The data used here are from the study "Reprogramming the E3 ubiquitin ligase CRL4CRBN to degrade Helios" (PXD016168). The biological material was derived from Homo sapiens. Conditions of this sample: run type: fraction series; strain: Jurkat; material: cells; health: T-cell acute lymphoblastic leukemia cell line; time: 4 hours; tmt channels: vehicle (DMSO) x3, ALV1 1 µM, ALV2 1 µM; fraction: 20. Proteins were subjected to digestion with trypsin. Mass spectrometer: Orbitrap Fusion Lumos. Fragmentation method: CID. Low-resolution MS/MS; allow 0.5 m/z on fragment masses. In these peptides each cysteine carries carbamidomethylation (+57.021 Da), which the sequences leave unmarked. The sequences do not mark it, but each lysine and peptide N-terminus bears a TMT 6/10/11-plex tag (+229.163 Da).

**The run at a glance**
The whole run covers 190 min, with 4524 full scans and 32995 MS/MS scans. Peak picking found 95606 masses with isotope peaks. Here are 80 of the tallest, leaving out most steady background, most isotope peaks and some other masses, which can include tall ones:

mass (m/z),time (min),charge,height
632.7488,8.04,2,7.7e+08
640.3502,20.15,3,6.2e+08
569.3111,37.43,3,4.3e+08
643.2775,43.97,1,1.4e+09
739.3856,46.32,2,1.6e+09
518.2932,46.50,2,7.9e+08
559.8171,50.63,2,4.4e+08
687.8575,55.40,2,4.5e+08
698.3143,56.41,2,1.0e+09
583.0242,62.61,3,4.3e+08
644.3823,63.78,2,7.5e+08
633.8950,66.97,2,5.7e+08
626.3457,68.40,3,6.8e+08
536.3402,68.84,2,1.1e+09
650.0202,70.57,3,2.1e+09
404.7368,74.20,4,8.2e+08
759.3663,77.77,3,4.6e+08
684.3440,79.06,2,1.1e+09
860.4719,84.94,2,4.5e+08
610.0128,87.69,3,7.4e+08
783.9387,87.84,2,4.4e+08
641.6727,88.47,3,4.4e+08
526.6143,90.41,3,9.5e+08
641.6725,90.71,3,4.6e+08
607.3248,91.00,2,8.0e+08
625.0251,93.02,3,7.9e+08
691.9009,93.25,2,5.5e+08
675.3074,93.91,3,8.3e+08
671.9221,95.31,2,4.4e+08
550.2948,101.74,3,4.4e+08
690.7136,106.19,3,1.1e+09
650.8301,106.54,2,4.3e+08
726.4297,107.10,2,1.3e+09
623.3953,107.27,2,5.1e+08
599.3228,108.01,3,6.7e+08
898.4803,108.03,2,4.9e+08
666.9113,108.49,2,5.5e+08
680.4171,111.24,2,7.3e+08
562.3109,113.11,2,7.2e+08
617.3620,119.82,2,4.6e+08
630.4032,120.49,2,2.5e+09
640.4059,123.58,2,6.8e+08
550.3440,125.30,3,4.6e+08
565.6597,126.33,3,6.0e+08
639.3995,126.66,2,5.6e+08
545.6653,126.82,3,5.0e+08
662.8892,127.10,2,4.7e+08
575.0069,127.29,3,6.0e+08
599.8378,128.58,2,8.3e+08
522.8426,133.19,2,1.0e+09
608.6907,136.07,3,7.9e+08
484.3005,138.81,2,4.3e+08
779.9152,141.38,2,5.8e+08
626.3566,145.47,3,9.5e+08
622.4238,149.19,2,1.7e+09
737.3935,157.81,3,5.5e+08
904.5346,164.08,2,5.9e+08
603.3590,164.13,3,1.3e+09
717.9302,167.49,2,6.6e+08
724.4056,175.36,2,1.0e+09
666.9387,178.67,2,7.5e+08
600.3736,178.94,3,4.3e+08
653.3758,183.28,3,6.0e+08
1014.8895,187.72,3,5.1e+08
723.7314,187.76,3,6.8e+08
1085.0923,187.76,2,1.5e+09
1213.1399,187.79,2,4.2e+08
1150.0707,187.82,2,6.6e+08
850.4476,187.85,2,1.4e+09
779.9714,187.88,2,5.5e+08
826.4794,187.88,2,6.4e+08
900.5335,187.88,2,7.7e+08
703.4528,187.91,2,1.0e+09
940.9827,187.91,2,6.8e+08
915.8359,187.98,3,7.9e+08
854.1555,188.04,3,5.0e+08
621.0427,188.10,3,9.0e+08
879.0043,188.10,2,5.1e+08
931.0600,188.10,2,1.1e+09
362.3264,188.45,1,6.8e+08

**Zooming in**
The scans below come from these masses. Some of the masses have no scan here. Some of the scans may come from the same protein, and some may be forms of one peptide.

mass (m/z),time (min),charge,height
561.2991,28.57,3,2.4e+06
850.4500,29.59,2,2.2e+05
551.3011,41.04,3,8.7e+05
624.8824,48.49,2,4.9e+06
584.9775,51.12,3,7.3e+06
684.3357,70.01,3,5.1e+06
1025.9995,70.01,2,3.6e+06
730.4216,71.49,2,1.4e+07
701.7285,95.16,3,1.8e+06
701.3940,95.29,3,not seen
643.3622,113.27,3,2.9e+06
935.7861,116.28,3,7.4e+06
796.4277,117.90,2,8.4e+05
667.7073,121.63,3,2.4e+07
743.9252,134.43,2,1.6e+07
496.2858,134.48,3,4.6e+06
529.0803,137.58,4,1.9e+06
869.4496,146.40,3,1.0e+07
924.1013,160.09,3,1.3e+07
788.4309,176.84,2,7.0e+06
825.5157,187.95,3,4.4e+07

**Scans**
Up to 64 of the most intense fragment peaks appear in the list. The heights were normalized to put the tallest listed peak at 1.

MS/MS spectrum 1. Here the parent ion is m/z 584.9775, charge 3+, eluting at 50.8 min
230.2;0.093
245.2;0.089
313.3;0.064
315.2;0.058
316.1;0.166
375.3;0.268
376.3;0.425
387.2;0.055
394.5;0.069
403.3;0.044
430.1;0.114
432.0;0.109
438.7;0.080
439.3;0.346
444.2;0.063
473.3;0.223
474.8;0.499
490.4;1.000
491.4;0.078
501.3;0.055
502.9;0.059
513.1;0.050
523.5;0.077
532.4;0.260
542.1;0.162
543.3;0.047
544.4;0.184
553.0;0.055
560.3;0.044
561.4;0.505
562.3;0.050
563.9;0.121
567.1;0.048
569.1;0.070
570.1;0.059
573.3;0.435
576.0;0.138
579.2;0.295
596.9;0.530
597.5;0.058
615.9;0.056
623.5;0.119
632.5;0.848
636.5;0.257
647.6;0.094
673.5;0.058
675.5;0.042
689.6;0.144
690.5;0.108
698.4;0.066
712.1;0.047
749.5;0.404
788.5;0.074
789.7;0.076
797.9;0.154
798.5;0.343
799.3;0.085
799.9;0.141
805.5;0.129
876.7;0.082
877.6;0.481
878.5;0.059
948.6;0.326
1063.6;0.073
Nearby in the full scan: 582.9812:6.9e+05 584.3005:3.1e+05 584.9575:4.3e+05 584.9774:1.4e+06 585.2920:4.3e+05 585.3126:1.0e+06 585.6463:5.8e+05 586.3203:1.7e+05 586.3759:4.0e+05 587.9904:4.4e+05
Assigned peaks: y1 +K at 376.3, y2 +N at 490.4, y3 +A at 561.4, y4 +E at 690.5, y5 +D at 805.5, y5++ at 403.3, y6 +A at 876.7, y6++ at 438.7, y7++ +Q at 502.9, b2 +NE at 473.3, b3 +Y at 636.5, b4 +L at 749.5, b4++ at 375.3, b5 +Q at 877.6, b6 +A at 948.6, b6++ at 474.8, b7 +D at 1063.6, b7++ at 532.4, b8++ +E at 596.9, b9++ +A at 632.5, b10++ +N at 689.6, y3-H2O at 543.3, y3-NH3 at 544.4, y4-NH3 at 673.5, b7-H2O++ at 523.5, b9-H2O++ at 623.5, prec-H2O+++ at 579.2, y2 isotope at 491.4, y3 isotope at 562.3, b5 isotope at 878.5
Candidate: NEYLQADEANK
Posterior probability: 0.99
Not ruled out: none found
Protein: E3 ubiquitin-protein ligase RNF14 (RNF14, Q9UBS8)

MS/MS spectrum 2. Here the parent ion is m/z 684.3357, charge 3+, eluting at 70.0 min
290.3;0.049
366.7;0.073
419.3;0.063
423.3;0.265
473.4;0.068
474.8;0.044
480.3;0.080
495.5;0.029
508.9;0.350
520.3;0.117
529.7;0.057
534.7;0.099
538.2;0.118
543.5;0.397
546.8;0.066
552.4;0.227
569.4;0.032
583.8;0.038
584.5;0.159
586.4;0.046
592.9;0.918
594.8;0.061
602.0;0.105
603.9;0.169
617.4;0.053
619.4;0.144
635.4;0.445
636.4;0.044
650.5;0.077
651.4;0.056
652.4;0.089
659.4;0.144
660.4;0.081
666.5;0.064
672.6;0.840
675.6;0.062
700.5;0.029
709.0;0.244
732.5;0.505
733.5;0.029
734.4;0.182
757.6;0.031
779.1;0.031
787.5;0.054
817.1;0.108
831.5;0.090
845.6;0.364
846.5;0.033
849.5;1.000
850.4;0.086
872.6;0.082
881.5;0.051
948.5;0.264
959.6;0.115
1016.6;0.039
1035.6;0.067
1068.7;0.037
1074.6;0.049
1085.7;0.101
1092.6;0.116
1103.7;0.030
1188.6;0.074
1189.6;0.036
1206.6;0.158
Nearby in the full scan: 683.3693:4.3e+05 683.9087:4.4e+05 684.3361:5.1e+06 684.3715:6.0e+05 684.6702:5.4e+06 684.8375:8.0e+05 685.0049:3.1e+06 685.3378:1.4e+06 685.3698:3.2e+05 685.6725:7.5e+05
Assigned peaks: y2 +DR at 290.3, y3 +E at 419.3, y4 +T at 520.3, y5 +D at 635.4, y6 +V at 734.4, y7 +D at 849.5, y8 +V at 948.5, y8++ at 474.8, y9 +S at 1035.6, y10 +G at 1092.6, y10++ at 546.8, y11 +N at 1206.6, y11++ at 603.9, b3 +CTQ at 619.4, b4 +I at 732.5, b5 +I at 845.6, b5++ at 423.3, b6 +N at 959.6, b7 +G at 1016.6, b7++ at 508.9, b8 +S at 1103.7, b8++ at 552.4, b9++ +V at 602.0, b10++ +D at 659.4, b11++ +V at 709.0, b13++ +DT at 817.1, b14++ +E at 881.5, y5-H2O at 617.4, y11-H2O at 1188.6, y11-H2O++ at 594.8, b2-H2O at 473.4, b8-H2O at 1085.7, b8-H2O++ at 543.5, b9-H2O++ at 592.9, b10-H2O++ at 650.5, b12-H2O++ at 757.6, b14-H2O++ at 872.6, y15++ or y7-H2O at 831.5, y5 isotope at 636.4, b4 isotope at 733.5, b5 isotope at 846.5, y7 isotope at 850.4
Candidate: CTQIINGSVDVDTEDR
Posterior probability: 0.99
Not ruled out: none found
Protein: ARL14 effector protein (ARL14EP, Q8N8R7)

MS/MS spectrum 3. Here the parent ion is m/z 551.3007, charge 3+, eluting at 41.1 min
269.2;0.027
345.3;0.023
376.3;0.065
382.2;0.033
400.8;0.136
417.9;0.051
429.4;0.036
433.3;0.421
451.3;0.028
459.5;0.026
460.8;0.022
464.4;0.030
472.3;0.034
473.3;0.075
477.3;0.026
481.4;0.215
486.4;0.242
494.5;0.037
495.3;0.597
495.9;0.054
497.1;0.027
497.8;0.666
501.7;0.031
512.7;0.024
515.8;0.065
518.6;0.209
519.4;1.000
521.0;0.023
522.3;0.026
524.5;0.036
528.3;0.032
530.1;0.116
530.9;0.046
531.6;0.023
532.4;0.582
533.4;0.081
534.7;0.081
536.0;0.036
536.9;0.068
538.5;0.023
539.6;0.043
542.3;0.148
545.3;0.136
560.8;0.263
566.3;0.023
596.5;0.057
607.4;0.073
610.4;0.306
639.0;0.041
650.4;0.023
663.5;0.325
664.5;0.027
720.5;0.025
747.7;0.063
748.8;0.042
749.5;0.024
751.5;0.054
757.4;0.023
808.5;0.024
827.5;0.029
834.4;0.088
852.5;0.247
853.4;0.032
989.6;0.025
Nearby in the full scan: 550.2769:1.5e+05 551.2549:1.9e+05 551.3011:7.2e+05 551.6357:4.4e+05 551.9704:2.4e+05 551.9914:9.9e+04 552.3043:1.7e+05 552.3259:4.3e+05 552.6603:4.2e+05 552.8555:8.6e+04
Assigned peaks: y2 +GK at 433.3, y3 +V at 532.4, y4 +M at 663.5, y5++ +H at 400.8, y6++ +T at 451.3, b4 at 650.4, b5 +T at 751.5, b6 +T at 852.5, b7 +H at 989.6, b7++ at 495.3, b8++ +M at 560.8, b9++ +V at 610.4, b6-H2O at 834.4, b7-H2O++ at 486.4, prec-H2O+++ at 545.3, y3 isotope at 533.4, y4 isotope at 664.5, b6 isotope at 853.4
Candidate: EAGYTTHMVGK
Posterior probability: 0.99
Not ruled out: none found
Protein: Arylsulfatase B (ARSB, P15848)

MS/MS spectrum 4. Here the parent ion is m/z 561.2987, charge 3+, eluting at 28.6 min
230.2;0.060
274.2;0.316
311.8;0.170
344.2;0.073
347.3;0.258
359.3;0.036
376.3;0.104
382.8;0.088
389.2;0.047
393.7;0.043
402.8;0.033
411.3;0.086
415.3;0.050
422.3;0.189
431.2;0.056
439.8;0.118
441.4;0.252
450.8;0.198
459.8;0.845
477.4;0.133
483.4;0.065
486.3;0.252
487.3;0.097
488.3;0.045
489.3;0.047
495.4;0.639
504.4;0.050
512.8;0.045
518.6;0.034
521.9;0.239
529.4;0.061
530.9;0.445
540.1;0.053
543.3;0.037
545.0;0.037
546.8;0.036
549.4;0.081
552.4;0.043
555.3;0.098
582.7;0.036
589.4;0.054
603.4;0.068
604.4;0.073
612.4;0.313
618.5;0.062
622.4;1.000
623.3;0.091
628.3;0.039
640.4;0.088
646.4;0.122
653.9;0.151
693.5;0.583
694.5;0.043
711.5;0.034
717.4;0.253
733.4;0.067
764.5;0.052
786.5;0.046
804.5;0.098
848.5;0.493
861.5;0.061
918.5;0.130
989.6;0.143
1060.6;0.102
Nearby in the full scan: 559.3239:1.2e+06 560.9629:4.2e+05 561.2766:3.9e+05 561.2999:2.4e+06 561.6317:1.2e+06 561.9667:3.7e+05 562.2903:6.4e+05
Assigned peaks: y1 +K at 376.3, y3 +YT[-18.0106] at 622.4, y3++ at 311.8, y4 +A at 693.5, y4++ at 347.3, y5 +A at 764.5, y5++ at 382.8, y6++ +G at 411.3, y7++ +G at 439.8, y8++ +S at 483.4, b1 +E at 359.3, b4 +ESA at 646.4, b5 +A at 717.4, b6 +S at 804.5, b7 +G at 861.5, b8 +G at 918.5, b8++ at 459.8, b9 +A at 989.6, b9++ at 495.4, b10 +A at 1060.6, b10++ at 530.9, b11++ +Y at 612.4, y2-H2O at 441.4, y3-H2O at 604.4, b4-H2O at 628.3, b6-H2O at 786.5, b7-H2O++ at 422.3, b8-H2O++ at 450.8, b9-H2O++ at 486.3, b10-H2O++ at 521.9, b11-H2O++ at 603.4, a4 at 618.5, prec-H2O+++ at 555.3, y3 isotope at 623.3, y4 isotope at 694.5
Candidate: EESAASGGAAYT[-18.0106]K
Posterior probability: 0.90
Not ruled out: none found
Protein: Thyroid hormone receptor-associated protein 3 (THRAP3, Q9Y2W1)

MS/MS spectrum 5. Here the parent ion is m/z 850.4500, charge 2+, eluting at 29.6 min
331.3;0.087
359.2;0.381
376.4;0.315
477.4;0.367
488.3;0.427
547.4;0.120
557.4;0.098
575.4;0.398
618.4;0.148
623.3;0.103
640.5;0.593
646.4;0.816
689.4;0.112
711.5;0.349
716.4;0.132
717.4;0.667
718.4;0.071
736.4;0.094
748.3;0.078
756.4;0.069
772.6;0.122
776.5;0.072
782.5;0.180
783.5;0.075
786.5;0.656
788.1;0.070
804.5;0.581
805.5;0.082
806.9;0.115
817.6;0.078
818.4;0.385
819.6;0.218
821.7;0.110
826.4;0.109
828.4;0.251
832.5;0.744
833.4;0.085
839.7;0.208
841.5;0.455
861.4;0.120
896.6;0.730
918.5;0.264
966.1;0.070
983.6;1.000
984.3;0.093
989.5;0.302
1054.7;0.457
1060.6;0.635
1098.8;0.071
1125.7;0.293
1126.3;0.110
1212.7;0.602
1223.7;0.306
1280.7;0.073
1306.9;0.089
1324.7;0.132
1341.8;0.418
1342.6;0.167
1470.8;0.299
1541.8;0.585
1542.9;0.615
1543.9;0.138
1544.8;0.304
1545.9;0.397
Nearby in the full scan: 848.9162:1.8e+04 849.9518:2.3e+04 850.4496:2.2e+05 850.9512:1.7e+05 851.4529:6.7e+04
Compared with scan 4, the neutral mass is about 18.01 Da heavier. Recurring here: scan 4's b4, b5, b6, b7, b8, b9, b10 and y1. Moved by the same mass: scan 4's y3 to 640.5, y4 to 711.5, y5 to 782.5.
Assigned peaks: y1 +K at 376.4, y2 +T at 477.4, y3 +Y at 640.5, y4 +A at 711.5, y5 +A at 782.5, y6 +G at 839.7, y7 +G at 896.6, y8 +S at 983.6, y9 +A at 1054.7, y10 +A at 1125.7, y11 +S at 1212.7, y12 +E at 1341.8, b1 +E at 359.2, b2 +E at 488.3, b3 +S at 575.4, b4 +A at 646.4, b5 +A at 717.4, b6 +S at 804.5, b7 +G at 861.4, b8 +G at 918.5, b9 +A at 989.5, b10 +A at 1060.6, b11 +Y at 1223.7, b12 +T at 1324.7, b3-H2O at 557.4, a1 at 331.3, a3 at 547.4, a4 at 618.4, a5 at 689.4, a6 at 776.5, prec-H2O++ at 841.5, b5 isotope at 718.4, y5 isotope at 783.5, b6 isotope at 805.5, y12 isotope at 1342.6
Candidate: EESAASGGAAYTK
Posterior probability: 0.99
Not ruled out: none found
Protein: Thyroid hormone receptor-associated protein 3 (THRAP3, Q9Y2W1)

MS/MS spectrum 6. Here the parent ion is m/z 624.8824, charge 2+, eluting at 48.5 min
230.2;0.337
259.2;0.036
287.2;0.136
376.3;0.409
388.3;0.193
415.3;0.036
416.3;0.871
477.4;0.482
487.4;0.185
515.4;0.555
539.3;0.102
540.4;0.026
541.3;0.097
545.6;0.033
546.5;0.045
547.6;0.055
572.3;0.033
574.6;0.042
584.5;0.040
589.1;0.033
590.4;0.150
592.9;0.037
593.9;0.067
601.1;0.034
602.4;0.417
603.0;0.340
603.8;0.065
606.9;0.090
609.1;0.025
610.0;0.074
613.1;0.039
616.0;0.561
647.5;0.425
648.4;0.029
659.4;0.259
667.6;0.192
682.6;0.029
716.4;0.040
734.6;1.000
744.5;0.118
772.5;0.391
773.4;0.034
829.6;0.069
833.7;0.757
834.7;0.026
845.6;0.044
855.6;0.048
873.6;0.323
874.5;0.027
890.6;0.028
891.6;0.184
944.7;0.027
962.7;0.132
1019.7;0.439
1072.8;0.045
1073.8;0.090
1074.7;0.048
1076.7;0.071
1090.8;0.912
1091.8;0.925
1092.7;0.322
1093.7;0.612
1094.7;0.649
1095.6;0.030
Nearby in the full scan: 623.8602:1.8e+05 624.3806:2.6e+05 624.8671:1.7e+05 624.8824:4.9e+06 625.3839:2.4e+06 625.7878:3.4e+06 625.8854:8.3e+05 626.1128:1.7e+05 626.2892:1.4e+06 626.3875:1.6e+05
Assigned peaks: y1 +K at 376.3, y2 +T at 477.4, y3 +L at 590.4, y4 +G at 647.5, y5 +S at 734.6, y6 +V at 833.7, y7 +E at 962.7, b1 +G at 287.2, b2 +E at 416.3, b3 +V at 515.4, b4 +S at 602.4, b5 +G at 659.4, b6 +L at 772.5, b7 +T at 873.6, y5-H2O at 716.4, y7-H2O at 944.7, b4-H2O at 584.5, b7-H2O at 855.6, a1 at 259.2, a2 at 388.3, a3 at 487.4, a6 at 744.5, a7 at 845.6, prec-H2O++ at 616.0, y4 isotope at 648.4, b6 isotope at 773.4, y6 isotope at 834.7, b7 isotope at 874.5
Candidate: GEVSGLTK
Posterior probability: 0.99
Not ruled out: none found
Protein: Threonylcarbamoyladenosine tRNA methylthiotransferase (CDKAL1, Q5VV42)

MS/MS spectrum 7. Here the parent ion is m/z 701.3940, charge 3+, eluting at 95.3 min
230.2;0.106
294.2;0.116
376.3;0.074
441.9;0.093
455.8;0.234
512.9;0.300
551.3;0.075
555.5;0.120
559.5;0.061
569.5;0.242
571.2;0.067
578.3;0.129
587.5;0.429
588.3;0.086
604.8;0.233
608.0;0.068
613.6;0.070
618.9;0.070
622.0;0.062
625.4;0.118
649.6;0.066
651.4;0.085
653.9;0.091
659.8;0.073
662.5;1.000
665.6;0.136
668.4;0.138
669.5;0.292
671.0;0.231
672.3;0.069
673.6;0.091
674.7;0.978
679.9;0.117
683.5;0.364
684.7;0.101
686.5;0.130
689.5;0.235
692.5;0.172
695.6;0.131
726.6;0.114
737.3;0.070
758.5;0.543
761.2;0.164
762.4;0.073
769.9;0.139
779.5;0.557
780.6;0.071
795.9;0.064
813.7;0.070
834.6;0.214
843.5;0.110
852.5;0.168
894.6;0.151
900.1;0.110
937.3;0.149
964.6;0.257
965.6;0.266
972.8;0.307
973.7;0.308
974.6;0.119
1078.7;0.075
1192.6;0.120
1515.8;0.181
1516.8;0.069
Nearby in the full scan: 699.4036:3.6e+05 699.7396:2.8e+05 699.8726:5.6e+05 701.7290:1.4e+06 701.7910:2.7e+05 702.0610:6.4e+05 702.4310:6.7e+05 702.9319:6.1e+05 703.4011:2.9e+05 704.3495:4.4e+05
Assigned peaks: y5 at 651.4, y6 +Q at 779.5, y7 +D at 894.6, y8 +A at 965.6, y9 +L at 1078.7, y10 +N at 1192.6, y13 +PPE at 1515.8, y13++ at 758.5, b1 +K at 587.5, b1++ at 294.2, b4++ +PPE at 455.8, b5++ +N at 512.9, b6++ +L at 569.5, b7++ +A at 604.8, b8++ +D at 662.5, b9++ +Q at 726.6, b10++ +S at 769.9, b11++ +F at 843.5, b12++ +L at 900.1, b13++ +E at 964.6, b10-H2O++ at 761.2, b11-H2O++ at 834.6, a1 at 559.5, prec-H2O+++ at 695.6, y6 isotope at 780.6, y13 isotope at 1516.8
Candidate: KPPENLADQSFLER
Posterior probability: 0.99
Not ruled out: none found
Protein: Uncharacterized aarF domain-containing protein kinase 2 (ADCK2, Q7Z695)

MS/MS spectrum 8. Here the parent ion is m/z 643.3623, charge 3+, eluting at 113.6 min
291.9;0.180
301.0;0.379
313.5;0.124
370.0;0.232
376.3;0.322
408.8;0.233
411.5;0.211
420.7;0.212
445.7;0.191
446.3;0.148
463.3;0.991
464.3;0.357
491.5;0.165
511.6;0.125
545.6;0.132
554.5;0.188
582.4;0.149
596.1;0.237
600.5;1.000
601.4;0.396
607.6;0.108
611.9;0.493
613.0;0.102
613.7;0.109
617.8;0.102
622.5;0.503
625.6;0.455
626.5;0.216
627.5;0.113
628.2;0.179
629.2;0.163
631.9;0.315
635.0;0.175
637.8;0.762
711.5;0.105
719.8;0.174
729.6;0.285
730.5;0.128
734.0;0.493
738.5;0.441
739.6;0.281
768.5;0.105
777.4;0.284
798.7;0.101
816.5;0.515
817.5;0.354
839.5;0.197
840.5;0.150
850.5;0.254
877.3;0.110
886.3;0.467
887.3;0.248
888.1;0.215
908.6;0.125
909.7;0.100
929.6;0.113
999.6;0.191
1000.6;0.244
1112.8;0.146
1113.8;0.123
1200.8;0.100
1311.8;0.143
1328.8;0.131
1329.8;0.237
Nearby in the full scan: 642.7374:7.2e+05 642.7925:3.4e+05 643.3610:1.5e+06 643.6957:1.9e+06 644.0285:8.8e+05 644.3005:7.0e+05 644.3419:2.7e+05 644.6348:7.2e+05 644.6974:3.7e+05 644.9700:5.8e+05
Assigned peaks: y1 +K at 376.3, y2 +S at 463.3, y3 +H at 600.5, y3++ at 301.0, y4 +E at 729.6, y5 +S at 816.5, y5++ at 408.8, y6 +I at 929.6, y7++ +C at 545.6, y8++ +T at 596.1, b3 +PLN at 554.5, b4 +A at 625.6, b5 +I at 738.5, b6 +T at 839.5, b6++ at 420.7, b7 +C at 999.6, b8 +I at 1112.8, b10 +SE at 1328.8, y2-NH3 at 446.3, y3-H2O at 582.4, y4-H2O at 711.5, b6-H2O++ at 411.5, prec-H2O+++ at 637.8, y2 isotope at 464.3, y3 isotope at 601.4, b4 isotope at 626.5, y4 isotope at 730.5, b8 isotope at 1113.8
Candidate: PLNAITCISEHSK
Posterior probability: 0.99
Not ruled out: none found
Protein: Terminal uridylyltransferase 7 (TUT7, Q5VYS8)

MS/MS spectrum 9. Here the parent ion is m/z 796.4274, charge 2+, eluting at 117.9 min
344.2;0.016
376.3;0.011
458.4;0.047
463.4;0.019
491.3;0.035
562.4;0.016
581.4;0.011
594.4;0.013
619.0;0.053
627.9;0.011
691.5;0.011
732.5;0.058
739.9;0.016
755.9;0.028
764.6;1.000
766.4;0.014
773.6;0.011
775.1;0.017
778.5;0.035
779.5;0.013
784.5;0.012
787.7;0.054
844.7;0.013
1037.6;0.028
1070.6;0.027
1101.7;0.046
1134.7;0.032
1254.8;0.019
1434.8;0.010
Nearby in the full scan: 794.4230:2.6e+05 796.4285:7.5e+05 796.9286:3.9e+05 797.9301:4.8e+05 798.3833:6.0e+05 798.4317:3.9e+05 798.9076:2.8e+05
Assigned peaks: y4 at 458.4, y10 at 1101.7, b1 +N at 344.2, b2 +F at 491.3, b8 at 1134.7, a2 at 463.4, prec-H2O++ at 787.7
Candidate: NFPANVM[+15.9949]DVIAR
Posterior probability: 0.70
Not ruled out: none found
Protein: Probable ATP-dependent RNA helicase DDX5 (DDX5, P17844), if the peptide is right

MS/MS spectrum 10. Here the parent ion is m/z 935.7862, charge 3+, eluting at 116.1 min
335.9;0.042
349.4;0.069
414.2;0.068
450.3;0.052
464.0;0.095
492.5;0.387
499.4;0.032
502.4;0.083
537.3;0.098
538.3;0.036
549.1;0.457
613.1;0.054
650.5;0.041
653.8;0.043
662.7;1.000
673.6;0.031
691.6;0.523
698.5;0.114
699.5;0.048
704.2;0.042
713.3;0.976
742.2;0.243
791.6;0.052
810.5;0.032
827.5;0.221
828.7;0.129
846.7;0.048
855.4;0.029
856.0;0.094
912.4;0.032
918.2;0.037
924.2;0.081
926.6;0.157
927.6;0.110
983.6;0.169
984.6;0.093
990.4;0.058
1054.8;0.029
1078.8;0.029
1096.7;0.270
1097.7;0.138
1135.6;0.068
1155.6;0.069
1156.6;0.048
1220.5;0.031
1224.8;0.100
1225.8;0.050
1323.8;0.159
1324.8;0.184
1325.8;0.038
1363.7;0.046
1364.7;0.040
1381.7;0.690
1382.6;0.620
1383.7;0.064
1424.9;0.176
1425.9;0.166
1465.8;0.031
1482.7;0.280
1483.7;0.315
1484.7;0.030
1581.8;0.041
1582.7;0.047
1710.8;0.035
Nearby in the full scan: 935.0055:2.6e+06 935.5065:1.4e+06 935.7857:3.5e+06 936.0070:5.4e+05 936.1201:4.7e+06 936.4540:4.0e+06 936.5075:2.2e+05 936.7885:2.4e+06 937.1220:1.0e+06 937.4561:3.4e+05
Assigned peaks: y3 +SSR at 349.4, y4 +T at 450.3, y5 +S at 537.3, y6 +L at 650.5, y10 at 1155.6, y12 +PE at 1381.7, y12++ at 691.6, y13 +T at 1482.7, y13++ at 742.2, y14 +V at 1581.8, y14++ at 791.6, y15++ +Q at 855.4, y19++ at 1054.8, b3 +ASN at 502.4, b5 +PV at 698.5, b6 +E at 827.5, b7 +V at 926.6, b8 +G at 983.6, b8++ at 492.5, b9 +I at 1096.7, b9++ at 549.1, b10 +Q at 1224.8, b11 +V at 1323.8, b11++ at 662.7, b12 +T at 1424.9, b12++ at 713.3, y12-H2O at 1363.7, b12-H2O++ at 704.2, y5 isotope at 538.3, b5 isotope at 699.5, b6 isotope at 828.7, b7 isotope at 927.6, b8 isotope at 984.6, b9 isotope at 1097.7, y10 isotope at 1156.6, b10 isotope at 1225.8, y12-H2O isotope at 1364.7, y12 isotope at 1382.6, b12 isotope at 1425.9, y13 isotope at 1483.7, y14 isotope at 1582.7
Candidate: ASNPVEVGIQVTPEDDDCLSTSSR
Posterior probability: 0.99
Not ruled out: none found
Protein: BCL11 transcription factor A (BCL11A, Q9H165)

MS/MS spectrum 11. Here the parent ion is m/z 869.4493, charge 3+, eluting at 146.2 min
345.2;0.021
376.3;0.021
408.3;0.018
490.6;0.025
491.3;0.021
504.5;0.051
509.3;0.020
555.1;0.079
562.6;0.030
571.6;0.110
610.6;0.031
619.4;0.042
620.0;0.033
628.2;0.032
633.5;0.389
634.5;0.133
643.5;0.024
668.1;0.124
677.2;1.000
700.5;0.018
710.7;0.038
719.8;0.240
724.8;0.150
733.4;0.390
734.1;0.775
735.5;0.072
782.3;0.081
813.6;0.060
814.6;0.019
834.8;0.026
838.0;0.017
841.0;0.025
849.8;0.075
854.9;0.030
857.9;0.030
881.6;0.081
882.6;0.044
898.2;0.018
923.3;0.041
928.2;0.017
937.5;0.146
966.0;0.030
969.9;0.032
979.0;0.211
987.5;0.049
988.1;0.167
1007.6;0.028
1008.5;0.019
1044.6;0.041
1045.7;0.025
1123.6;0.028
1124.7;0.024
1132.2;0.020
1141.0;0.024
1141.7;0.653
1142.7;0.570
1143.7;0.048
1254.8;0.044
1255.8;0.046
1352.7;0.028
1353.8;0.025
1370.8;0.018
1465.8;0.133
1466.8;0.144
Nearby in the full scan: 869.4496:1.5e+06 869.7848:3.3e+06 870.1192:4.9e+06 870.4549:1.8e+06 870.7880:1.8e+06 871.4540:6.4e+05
Assigned peaks: y1 +K at 376.3, y3 +PC at 633.5, y5 +FT at 881.6, y6 +Y at 1044.6, y7 +P at 1141.7, y7++ at 571.6, y8 +I at 1254.8, b1 +D at 345.2, b4 +GQL at 643.5, b5 +G at 700.5, b6 +L at 813.6, b8 +GH at 1007.6, b8++ at 504.5, b9++ +T at 555.1, b10++ +E at 619.4, b11 +D at 1352.7, b11++ at 677.2, b12 +I at 1465.8, b12++ at 733.4, b13++ +P at 782.3, b15++ +YF at 937.5, b16++ +T at 987.5, y7-H2O at 1123.6, b11-H2O++ at 668.1, b12-H2O++ or b12-NH3++ at 724.8, y3 isotope at 634.5, b6 isotope at 814.6, y5 isotope at 882.6, b8 isotope at 1008.5, y6 isotope at 1045.7, y7 isotope at 1142.7, b11 isotope at 1353.8, b12 isotope at 1466.8
Candidate: DGQLGLGHTEDIPYFTPCK
Posterior probability: 0.99
Not ruled out: none found
Protein: Secretion-regulating guanine nucleotide exchange factor (SERGEF, Q9UGK8)

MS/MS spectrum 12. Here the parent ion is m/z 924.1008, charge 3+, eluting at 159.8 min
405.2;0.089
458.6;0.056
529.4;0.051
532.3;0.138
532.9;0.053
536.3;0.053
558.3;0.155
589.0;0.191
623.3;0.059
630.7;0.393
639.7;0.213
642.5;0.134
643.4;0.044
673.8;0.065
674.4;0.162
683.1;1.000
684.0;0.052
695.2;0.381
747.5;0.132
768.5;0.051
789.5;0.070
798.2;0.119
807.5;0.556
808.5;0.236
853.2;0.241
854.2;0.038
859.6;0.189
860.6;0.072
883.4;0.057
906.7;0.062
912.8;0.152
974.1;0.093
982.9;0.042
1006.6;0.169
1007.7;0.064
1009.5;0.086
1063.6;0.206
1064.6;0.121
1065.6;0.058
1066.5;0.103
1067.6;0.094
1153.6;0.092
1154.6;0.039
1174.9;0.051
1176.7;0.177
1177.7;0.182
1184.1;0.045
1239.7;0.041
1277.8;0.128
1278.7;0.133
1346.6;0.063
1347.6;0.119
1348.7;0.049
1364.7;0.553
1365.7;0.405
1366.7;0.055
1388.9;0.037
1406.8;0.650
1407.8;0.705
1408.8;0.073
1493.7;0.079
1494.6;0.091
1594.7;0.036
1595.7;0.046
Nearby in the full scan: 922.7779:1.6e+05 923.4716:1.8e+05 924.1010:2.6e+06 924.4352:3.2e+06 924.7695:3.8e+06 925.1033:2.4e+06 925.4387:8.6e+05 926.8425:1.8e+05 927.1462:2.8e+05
Assigned peaks: y3 +ETR at 405.2, y4 +M at 536.3, y5 +S at 623.3, y7 +PS at 807.5, y9 +SD at 1009.5, y10 +G at 1066.5, y11 +S at 1153.6, y13 +PN at 1364.7, y13++ at 683.1, y14 +E at 1493.7, y14++ at 747.5, y15 +T at 1594.7, y15++ at 798.2, b3 +GEL at 529.4, b4 +L at 642.5, b6 +GC at 859.6, b7 +F at 1006.6, b8 +G at 1063.6, b9 +L at 1176.7, b9++ at 589.0, b10 +T at 1277.8, b10++ at 639.7, b11 +E at 1406.8, b14++ +PNS at 853.2, y13-H2O at 1346.6, y13-NH3 at 1347.6, b4 isotope at 643.4, y7 isotope at 808.5, b6 isotope at 860.6, b7 isotope at 1007.7, b8 isotope at 1064.6, y11 isotope at 1154.6, y13-NH3 isotope at 1348.7, y13 isotope at 1365.7, b11 isotope at 1407.8, y14 isotope at 1494.6
Candidate: GELLGCFGLTEPNSGSDPSSMETR
Posterior probability: 0.99
Not ruled out: none found
Protein: Glutaryl-CoA dehydrogenase, mitochondrial (GCDH, Q92947)

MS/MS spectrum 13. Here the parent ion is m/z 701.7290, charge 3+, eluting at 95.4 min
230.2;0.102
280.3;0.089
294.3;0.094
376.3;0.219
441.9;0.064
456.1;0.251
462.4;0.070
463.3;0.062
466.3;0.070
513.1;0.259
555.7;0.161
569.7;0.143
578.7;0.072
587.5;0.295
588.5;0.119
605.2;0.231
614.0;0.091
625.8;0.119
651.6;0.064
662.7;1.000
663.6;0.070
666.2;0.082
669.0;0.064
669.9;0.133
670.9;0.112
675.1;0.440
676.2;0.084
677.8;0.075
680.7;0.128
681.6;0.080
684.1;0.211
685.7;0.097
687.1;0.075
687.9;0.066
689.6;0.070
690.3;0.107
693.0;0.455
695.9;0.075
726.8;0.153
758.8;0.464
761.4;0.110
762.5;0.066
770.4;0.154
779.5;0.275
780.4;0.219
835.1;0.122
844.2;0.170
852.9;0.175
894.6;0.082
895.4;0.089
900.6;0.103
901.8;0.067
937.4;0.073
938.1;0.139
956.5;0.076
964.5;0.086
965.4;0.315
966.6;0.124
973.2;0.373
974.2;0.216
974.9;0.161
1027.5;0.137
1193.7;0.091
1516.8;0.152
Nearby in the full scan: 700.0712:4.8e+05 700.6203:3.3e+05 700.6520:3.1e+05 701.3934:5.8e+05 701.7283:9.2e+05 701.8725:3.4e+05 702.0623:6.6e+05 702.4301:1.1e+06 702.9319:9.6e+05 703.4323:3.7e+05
Relative to scan 7, this peptide measures about 1.01 Da heavier. Shared peaks include scan 7's b8++, b9++, b10++, b12++, y5, y6, y7 and y13++.
Assigned peaks: y5 at 651.6, y6 +Q at 779.5, y7 +D at 894.6, y10 +N[+0.9840]LA at 1193.7, y13 +PPE at 1516.8, y13++ at 758.8, b1 +K at 587.5, b1++ at 294.3, b4++ +PPE at 456.1, b7++ +N[+0.9840]LA at 605.2, b8++ +D at 662.7, b9++ +Q at 726.8, b10++ +S at 770.4, b11++ +F at 844.2, b12++ +L at 900.6, b11-H2O++ at 835.1, y6-H2O or b10-H2O++ at 761.4, b13++ or y8 at 965.4, prec-H2O+++ at 695.9, b1 isotope at 588.5
Candidate: KPPEN[+0.9840]LADQSFLER
Posterior probability: 0.85
Not ruled out: none found
Protein: Uncharacterized aarF domain-containing protein kinase 2 (ADCK2, Q7Z695)

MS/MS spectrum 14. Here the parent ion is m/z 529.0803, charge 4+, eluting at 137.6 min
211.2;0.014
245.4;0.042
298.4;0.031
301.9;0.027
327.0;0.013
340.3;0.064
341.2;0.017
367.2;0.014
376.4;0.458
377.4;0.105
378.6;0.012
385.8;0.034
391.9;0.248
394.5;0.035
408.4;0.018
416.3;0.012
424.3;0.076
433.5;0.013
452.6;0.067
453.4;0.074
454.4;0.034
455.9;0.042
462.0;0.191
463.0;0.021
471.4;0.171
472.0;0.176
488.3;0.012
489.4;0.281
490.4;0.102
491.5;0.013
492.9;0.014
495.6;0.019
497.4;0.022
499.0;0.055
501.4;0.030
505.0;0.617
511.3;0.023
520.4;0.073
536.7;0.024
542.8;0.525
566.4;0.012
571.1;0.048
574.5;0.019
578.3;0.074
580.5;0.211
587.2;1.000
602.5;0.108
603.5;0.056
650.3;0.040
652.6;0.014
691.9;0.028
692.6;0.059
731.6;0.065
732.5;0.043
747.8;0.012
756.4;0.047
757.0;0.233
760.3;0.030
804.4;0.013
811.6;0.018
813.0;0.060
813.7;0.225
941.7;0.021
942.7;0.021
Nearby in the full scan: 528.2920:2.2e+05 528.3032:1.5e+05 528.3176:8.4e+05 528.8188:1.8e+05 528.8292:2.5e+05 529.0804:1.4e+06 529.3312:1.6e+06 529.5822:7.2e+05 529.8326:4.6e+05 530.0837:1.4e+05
Assigned peaks: y1 +K at 376.4, y2 +L at 489.4, y2++ at 245.4, y3 +L at 602.5, y3++ at 301.9, y6 +PLE at 941.7, y7++ +K at 650.3, y9++ +GY at 760.3, b3++ +HLD at 298.4, b6++ +GYK at 587.2, b6+++ at 391.9, b8++ +PL at 691.9, b8+++ at 462.0, b9+++ +E at 505.0, b10++ +L at 813.0, b10+++ at 542.8, b11+++ +L at 580.5, y6++ or y2-H2O at 471.4, y1 isotope at 377.4, y2 isotope at 490.4, y3 isotope at 603.5
Candidate: HLDGYKPLELLK
Posterior probability: 0.99
Not ruled out: none found
Protein: FAST kinase domain-containing protein 1, mitochondrial (FASTKD1, Q53R41)

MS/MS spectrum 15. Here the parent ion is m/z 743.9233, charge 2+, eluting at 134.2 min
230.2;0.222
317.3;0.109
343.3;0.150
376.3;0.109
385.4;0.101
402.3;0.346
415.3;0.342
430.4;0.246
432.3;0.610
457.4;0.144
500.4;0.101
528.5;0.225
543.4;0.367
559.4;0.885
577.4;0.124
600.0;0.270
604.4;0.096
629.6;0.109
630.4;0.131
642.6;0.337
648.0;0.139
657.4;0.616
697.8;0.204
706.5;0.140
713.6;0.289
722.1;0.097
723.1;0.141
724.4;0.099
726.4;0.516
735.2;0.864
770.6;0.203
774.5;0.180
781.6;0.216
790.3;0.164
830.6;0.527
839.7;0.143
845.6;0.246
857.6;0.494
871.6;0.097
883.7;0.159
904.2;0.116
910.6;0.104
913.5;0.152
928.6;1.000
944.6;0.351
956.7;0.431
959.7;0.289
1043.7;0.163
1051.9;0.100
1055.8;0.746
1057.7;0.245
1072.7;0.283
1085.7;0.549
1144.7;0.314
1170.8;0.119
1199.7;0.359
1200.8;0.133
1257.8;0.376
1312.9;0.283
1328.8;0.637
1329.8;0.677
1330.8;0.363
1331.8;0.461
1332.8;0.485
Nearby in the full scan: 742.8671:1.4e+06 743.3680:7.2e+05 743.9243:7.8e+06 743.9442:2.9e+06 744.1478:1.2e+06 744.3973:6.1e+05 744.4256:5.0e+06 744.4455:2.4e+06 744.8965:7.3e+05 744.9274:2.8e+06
Assigned peaks: y3 +NIR at 402.3, y5 +VE at 630.4, y7 +SI at 830.6, y8 +E at 959.7, y9 +L at 1072.7, y10 +Q at 1200.8, b2 +GQ at 415.3, b3 +L at 528.5, b4 +E at 657.4, b6 +SI at 857.6, b7 +V at 956.7, b8 +E at 1085.7, b9 +N at 1199.7, b10 +I at 1312.9, y3-NH3 at 385.4, a3 at 500.4, a8 at 1057.7, b5-H2O or y6-NH3 at 726.4, prec-H2O++ at 735.2
Candidate: GQLESIVENIR
Posterior probability: 0.95
Not ruled out: none found
Protein: ATP-dependent 6-phosphofructokinase, liver type (PFKL, P17858)

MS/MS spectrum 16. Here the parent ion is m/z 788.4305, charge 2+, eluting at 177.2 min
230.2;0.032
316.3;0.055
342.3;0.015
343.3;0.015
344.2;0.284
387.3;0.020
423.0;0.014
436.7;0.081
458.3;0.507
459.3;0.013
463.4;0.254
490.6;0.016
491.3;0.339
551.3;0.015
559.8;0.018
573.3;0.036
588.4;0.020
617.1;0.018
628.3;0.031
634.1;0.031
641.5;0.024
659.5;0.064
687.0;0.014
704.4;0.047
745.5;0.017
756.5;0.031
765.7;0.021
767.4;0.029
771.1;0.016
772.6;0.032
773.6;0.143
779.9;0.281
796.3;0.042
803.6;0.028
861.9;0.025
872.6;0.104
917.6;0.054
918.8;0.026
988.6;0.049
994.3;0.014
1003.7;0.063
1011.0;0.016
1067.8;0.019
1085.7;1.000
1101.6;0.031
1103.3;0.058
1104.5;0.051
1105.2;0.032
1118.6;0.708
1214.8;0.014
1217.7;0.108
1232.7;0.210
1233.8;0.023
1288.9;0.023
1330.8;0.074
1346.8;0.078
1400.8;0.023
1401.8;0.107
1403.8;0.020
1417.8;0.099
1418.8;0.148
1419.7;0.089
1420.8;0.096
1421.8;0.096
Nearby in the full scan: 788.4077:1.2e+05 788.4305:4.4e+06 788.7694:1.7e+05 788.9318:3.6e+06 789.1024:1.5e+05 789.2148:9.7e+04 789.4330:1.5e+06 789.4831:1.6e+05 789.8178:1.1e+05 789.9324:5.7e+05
Assigned peaks: y4 at 458.3, y5 +D at 573.3, y6 +M at 704.4, y7 +V at 803.6, y8 +N at 917.6, y9 +A at 988.6, y10 +P at 1085.7, y11 +F at 1232.7, b1 +N at 344.2, b2 +F at 491.3, b3 +P at 588.4, b4 +A at 659.5, b5 +N at 773.6, b6 +V at 872.6, b7 +M at 1003.7, b8 +D at 1118.6, b9 +V at 1217.7, b10 +I at 1330.8, b11 +A at 1401.8, y11-H2O at 1214.8, b4-H2O at 641.5, b5-NH3 at 756.5, b8-NH3 at 1101.6, a1 at 316.3, a2 at 463.4, y4 isotope at 459.3, y8 isotope at 918.8, y11 isotope at 1233.8
Candidate: NFPANVMDVIAR
Posterior probability: 0.99
Not ruled out: none found
Protein: Probable ATP-dependent RNA helicase DDX5 (DDX5, P17844)

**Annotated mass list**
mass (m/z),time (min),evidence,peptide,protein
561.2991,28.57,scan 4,EESAASGGAAYT[-18.0106]K,THRAP3
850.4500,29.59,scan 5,EESAASGGAAYTK,THRAP3
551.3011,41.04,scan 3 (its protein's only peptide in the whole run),EAGYTTHMVGK,ARSB (rests on one peptide)
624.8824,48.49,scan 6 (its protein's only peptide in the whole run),GEVSGLTK,CDKAL1 (rests on one peptide)
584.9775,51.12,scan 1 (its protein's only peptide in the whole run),NEYLQADEANK,RNF14 (rests on one peptide)
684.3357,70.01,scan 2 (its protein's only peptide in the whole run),CTQIINGSVDVDTEDR,ARL14EP (rests on one peptide)
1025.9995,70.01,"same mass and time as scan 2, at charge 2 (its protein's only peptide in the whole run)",CTQIINGSVDVDTEDR,ARL14EP (rests on one peptide)
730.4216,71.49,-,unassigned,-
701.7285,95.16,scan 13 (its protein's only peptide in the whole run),KPPEN[+0.9840]LADQSFLER,ADCK2 (rests on one peptide)
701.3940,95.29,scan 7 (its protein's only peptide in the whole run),KPPENLADQSFLER,ADCK2 (rests on one peptide)
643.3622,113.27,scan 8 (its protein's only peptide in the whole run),PLNAITCISEHSK,TUT7 (rests on one peptide)
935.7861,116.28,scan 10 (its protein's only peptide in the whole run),ASNPVEVGIQVTPEDDDCLSTSSR,BCL11A (rests on one peptide)
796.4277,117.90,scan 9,NFPANVM[+15.9949]DVIAR (uncertain),"DDX5, if the peptide is right"
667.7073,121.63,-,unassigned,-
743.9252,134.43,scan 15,GQLESIVENIR,PFKL
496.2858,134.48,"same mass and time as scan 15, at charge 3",GQLESIVENIR,PFKL
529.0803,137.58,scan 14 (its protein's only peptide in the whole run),HLDGYKPLELLK,FASTKD1 (rests on one peptide)
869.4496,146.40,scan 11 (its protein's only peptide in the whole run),DGQLGLGHTEDIPYFTPCK,SERGEF (rests on one peptide)
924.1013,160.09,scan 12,GELLGCFGLTEPNSGSDPSSMETR,GCDH
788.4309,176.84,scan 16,NFPANVMDVIAR,DDX5
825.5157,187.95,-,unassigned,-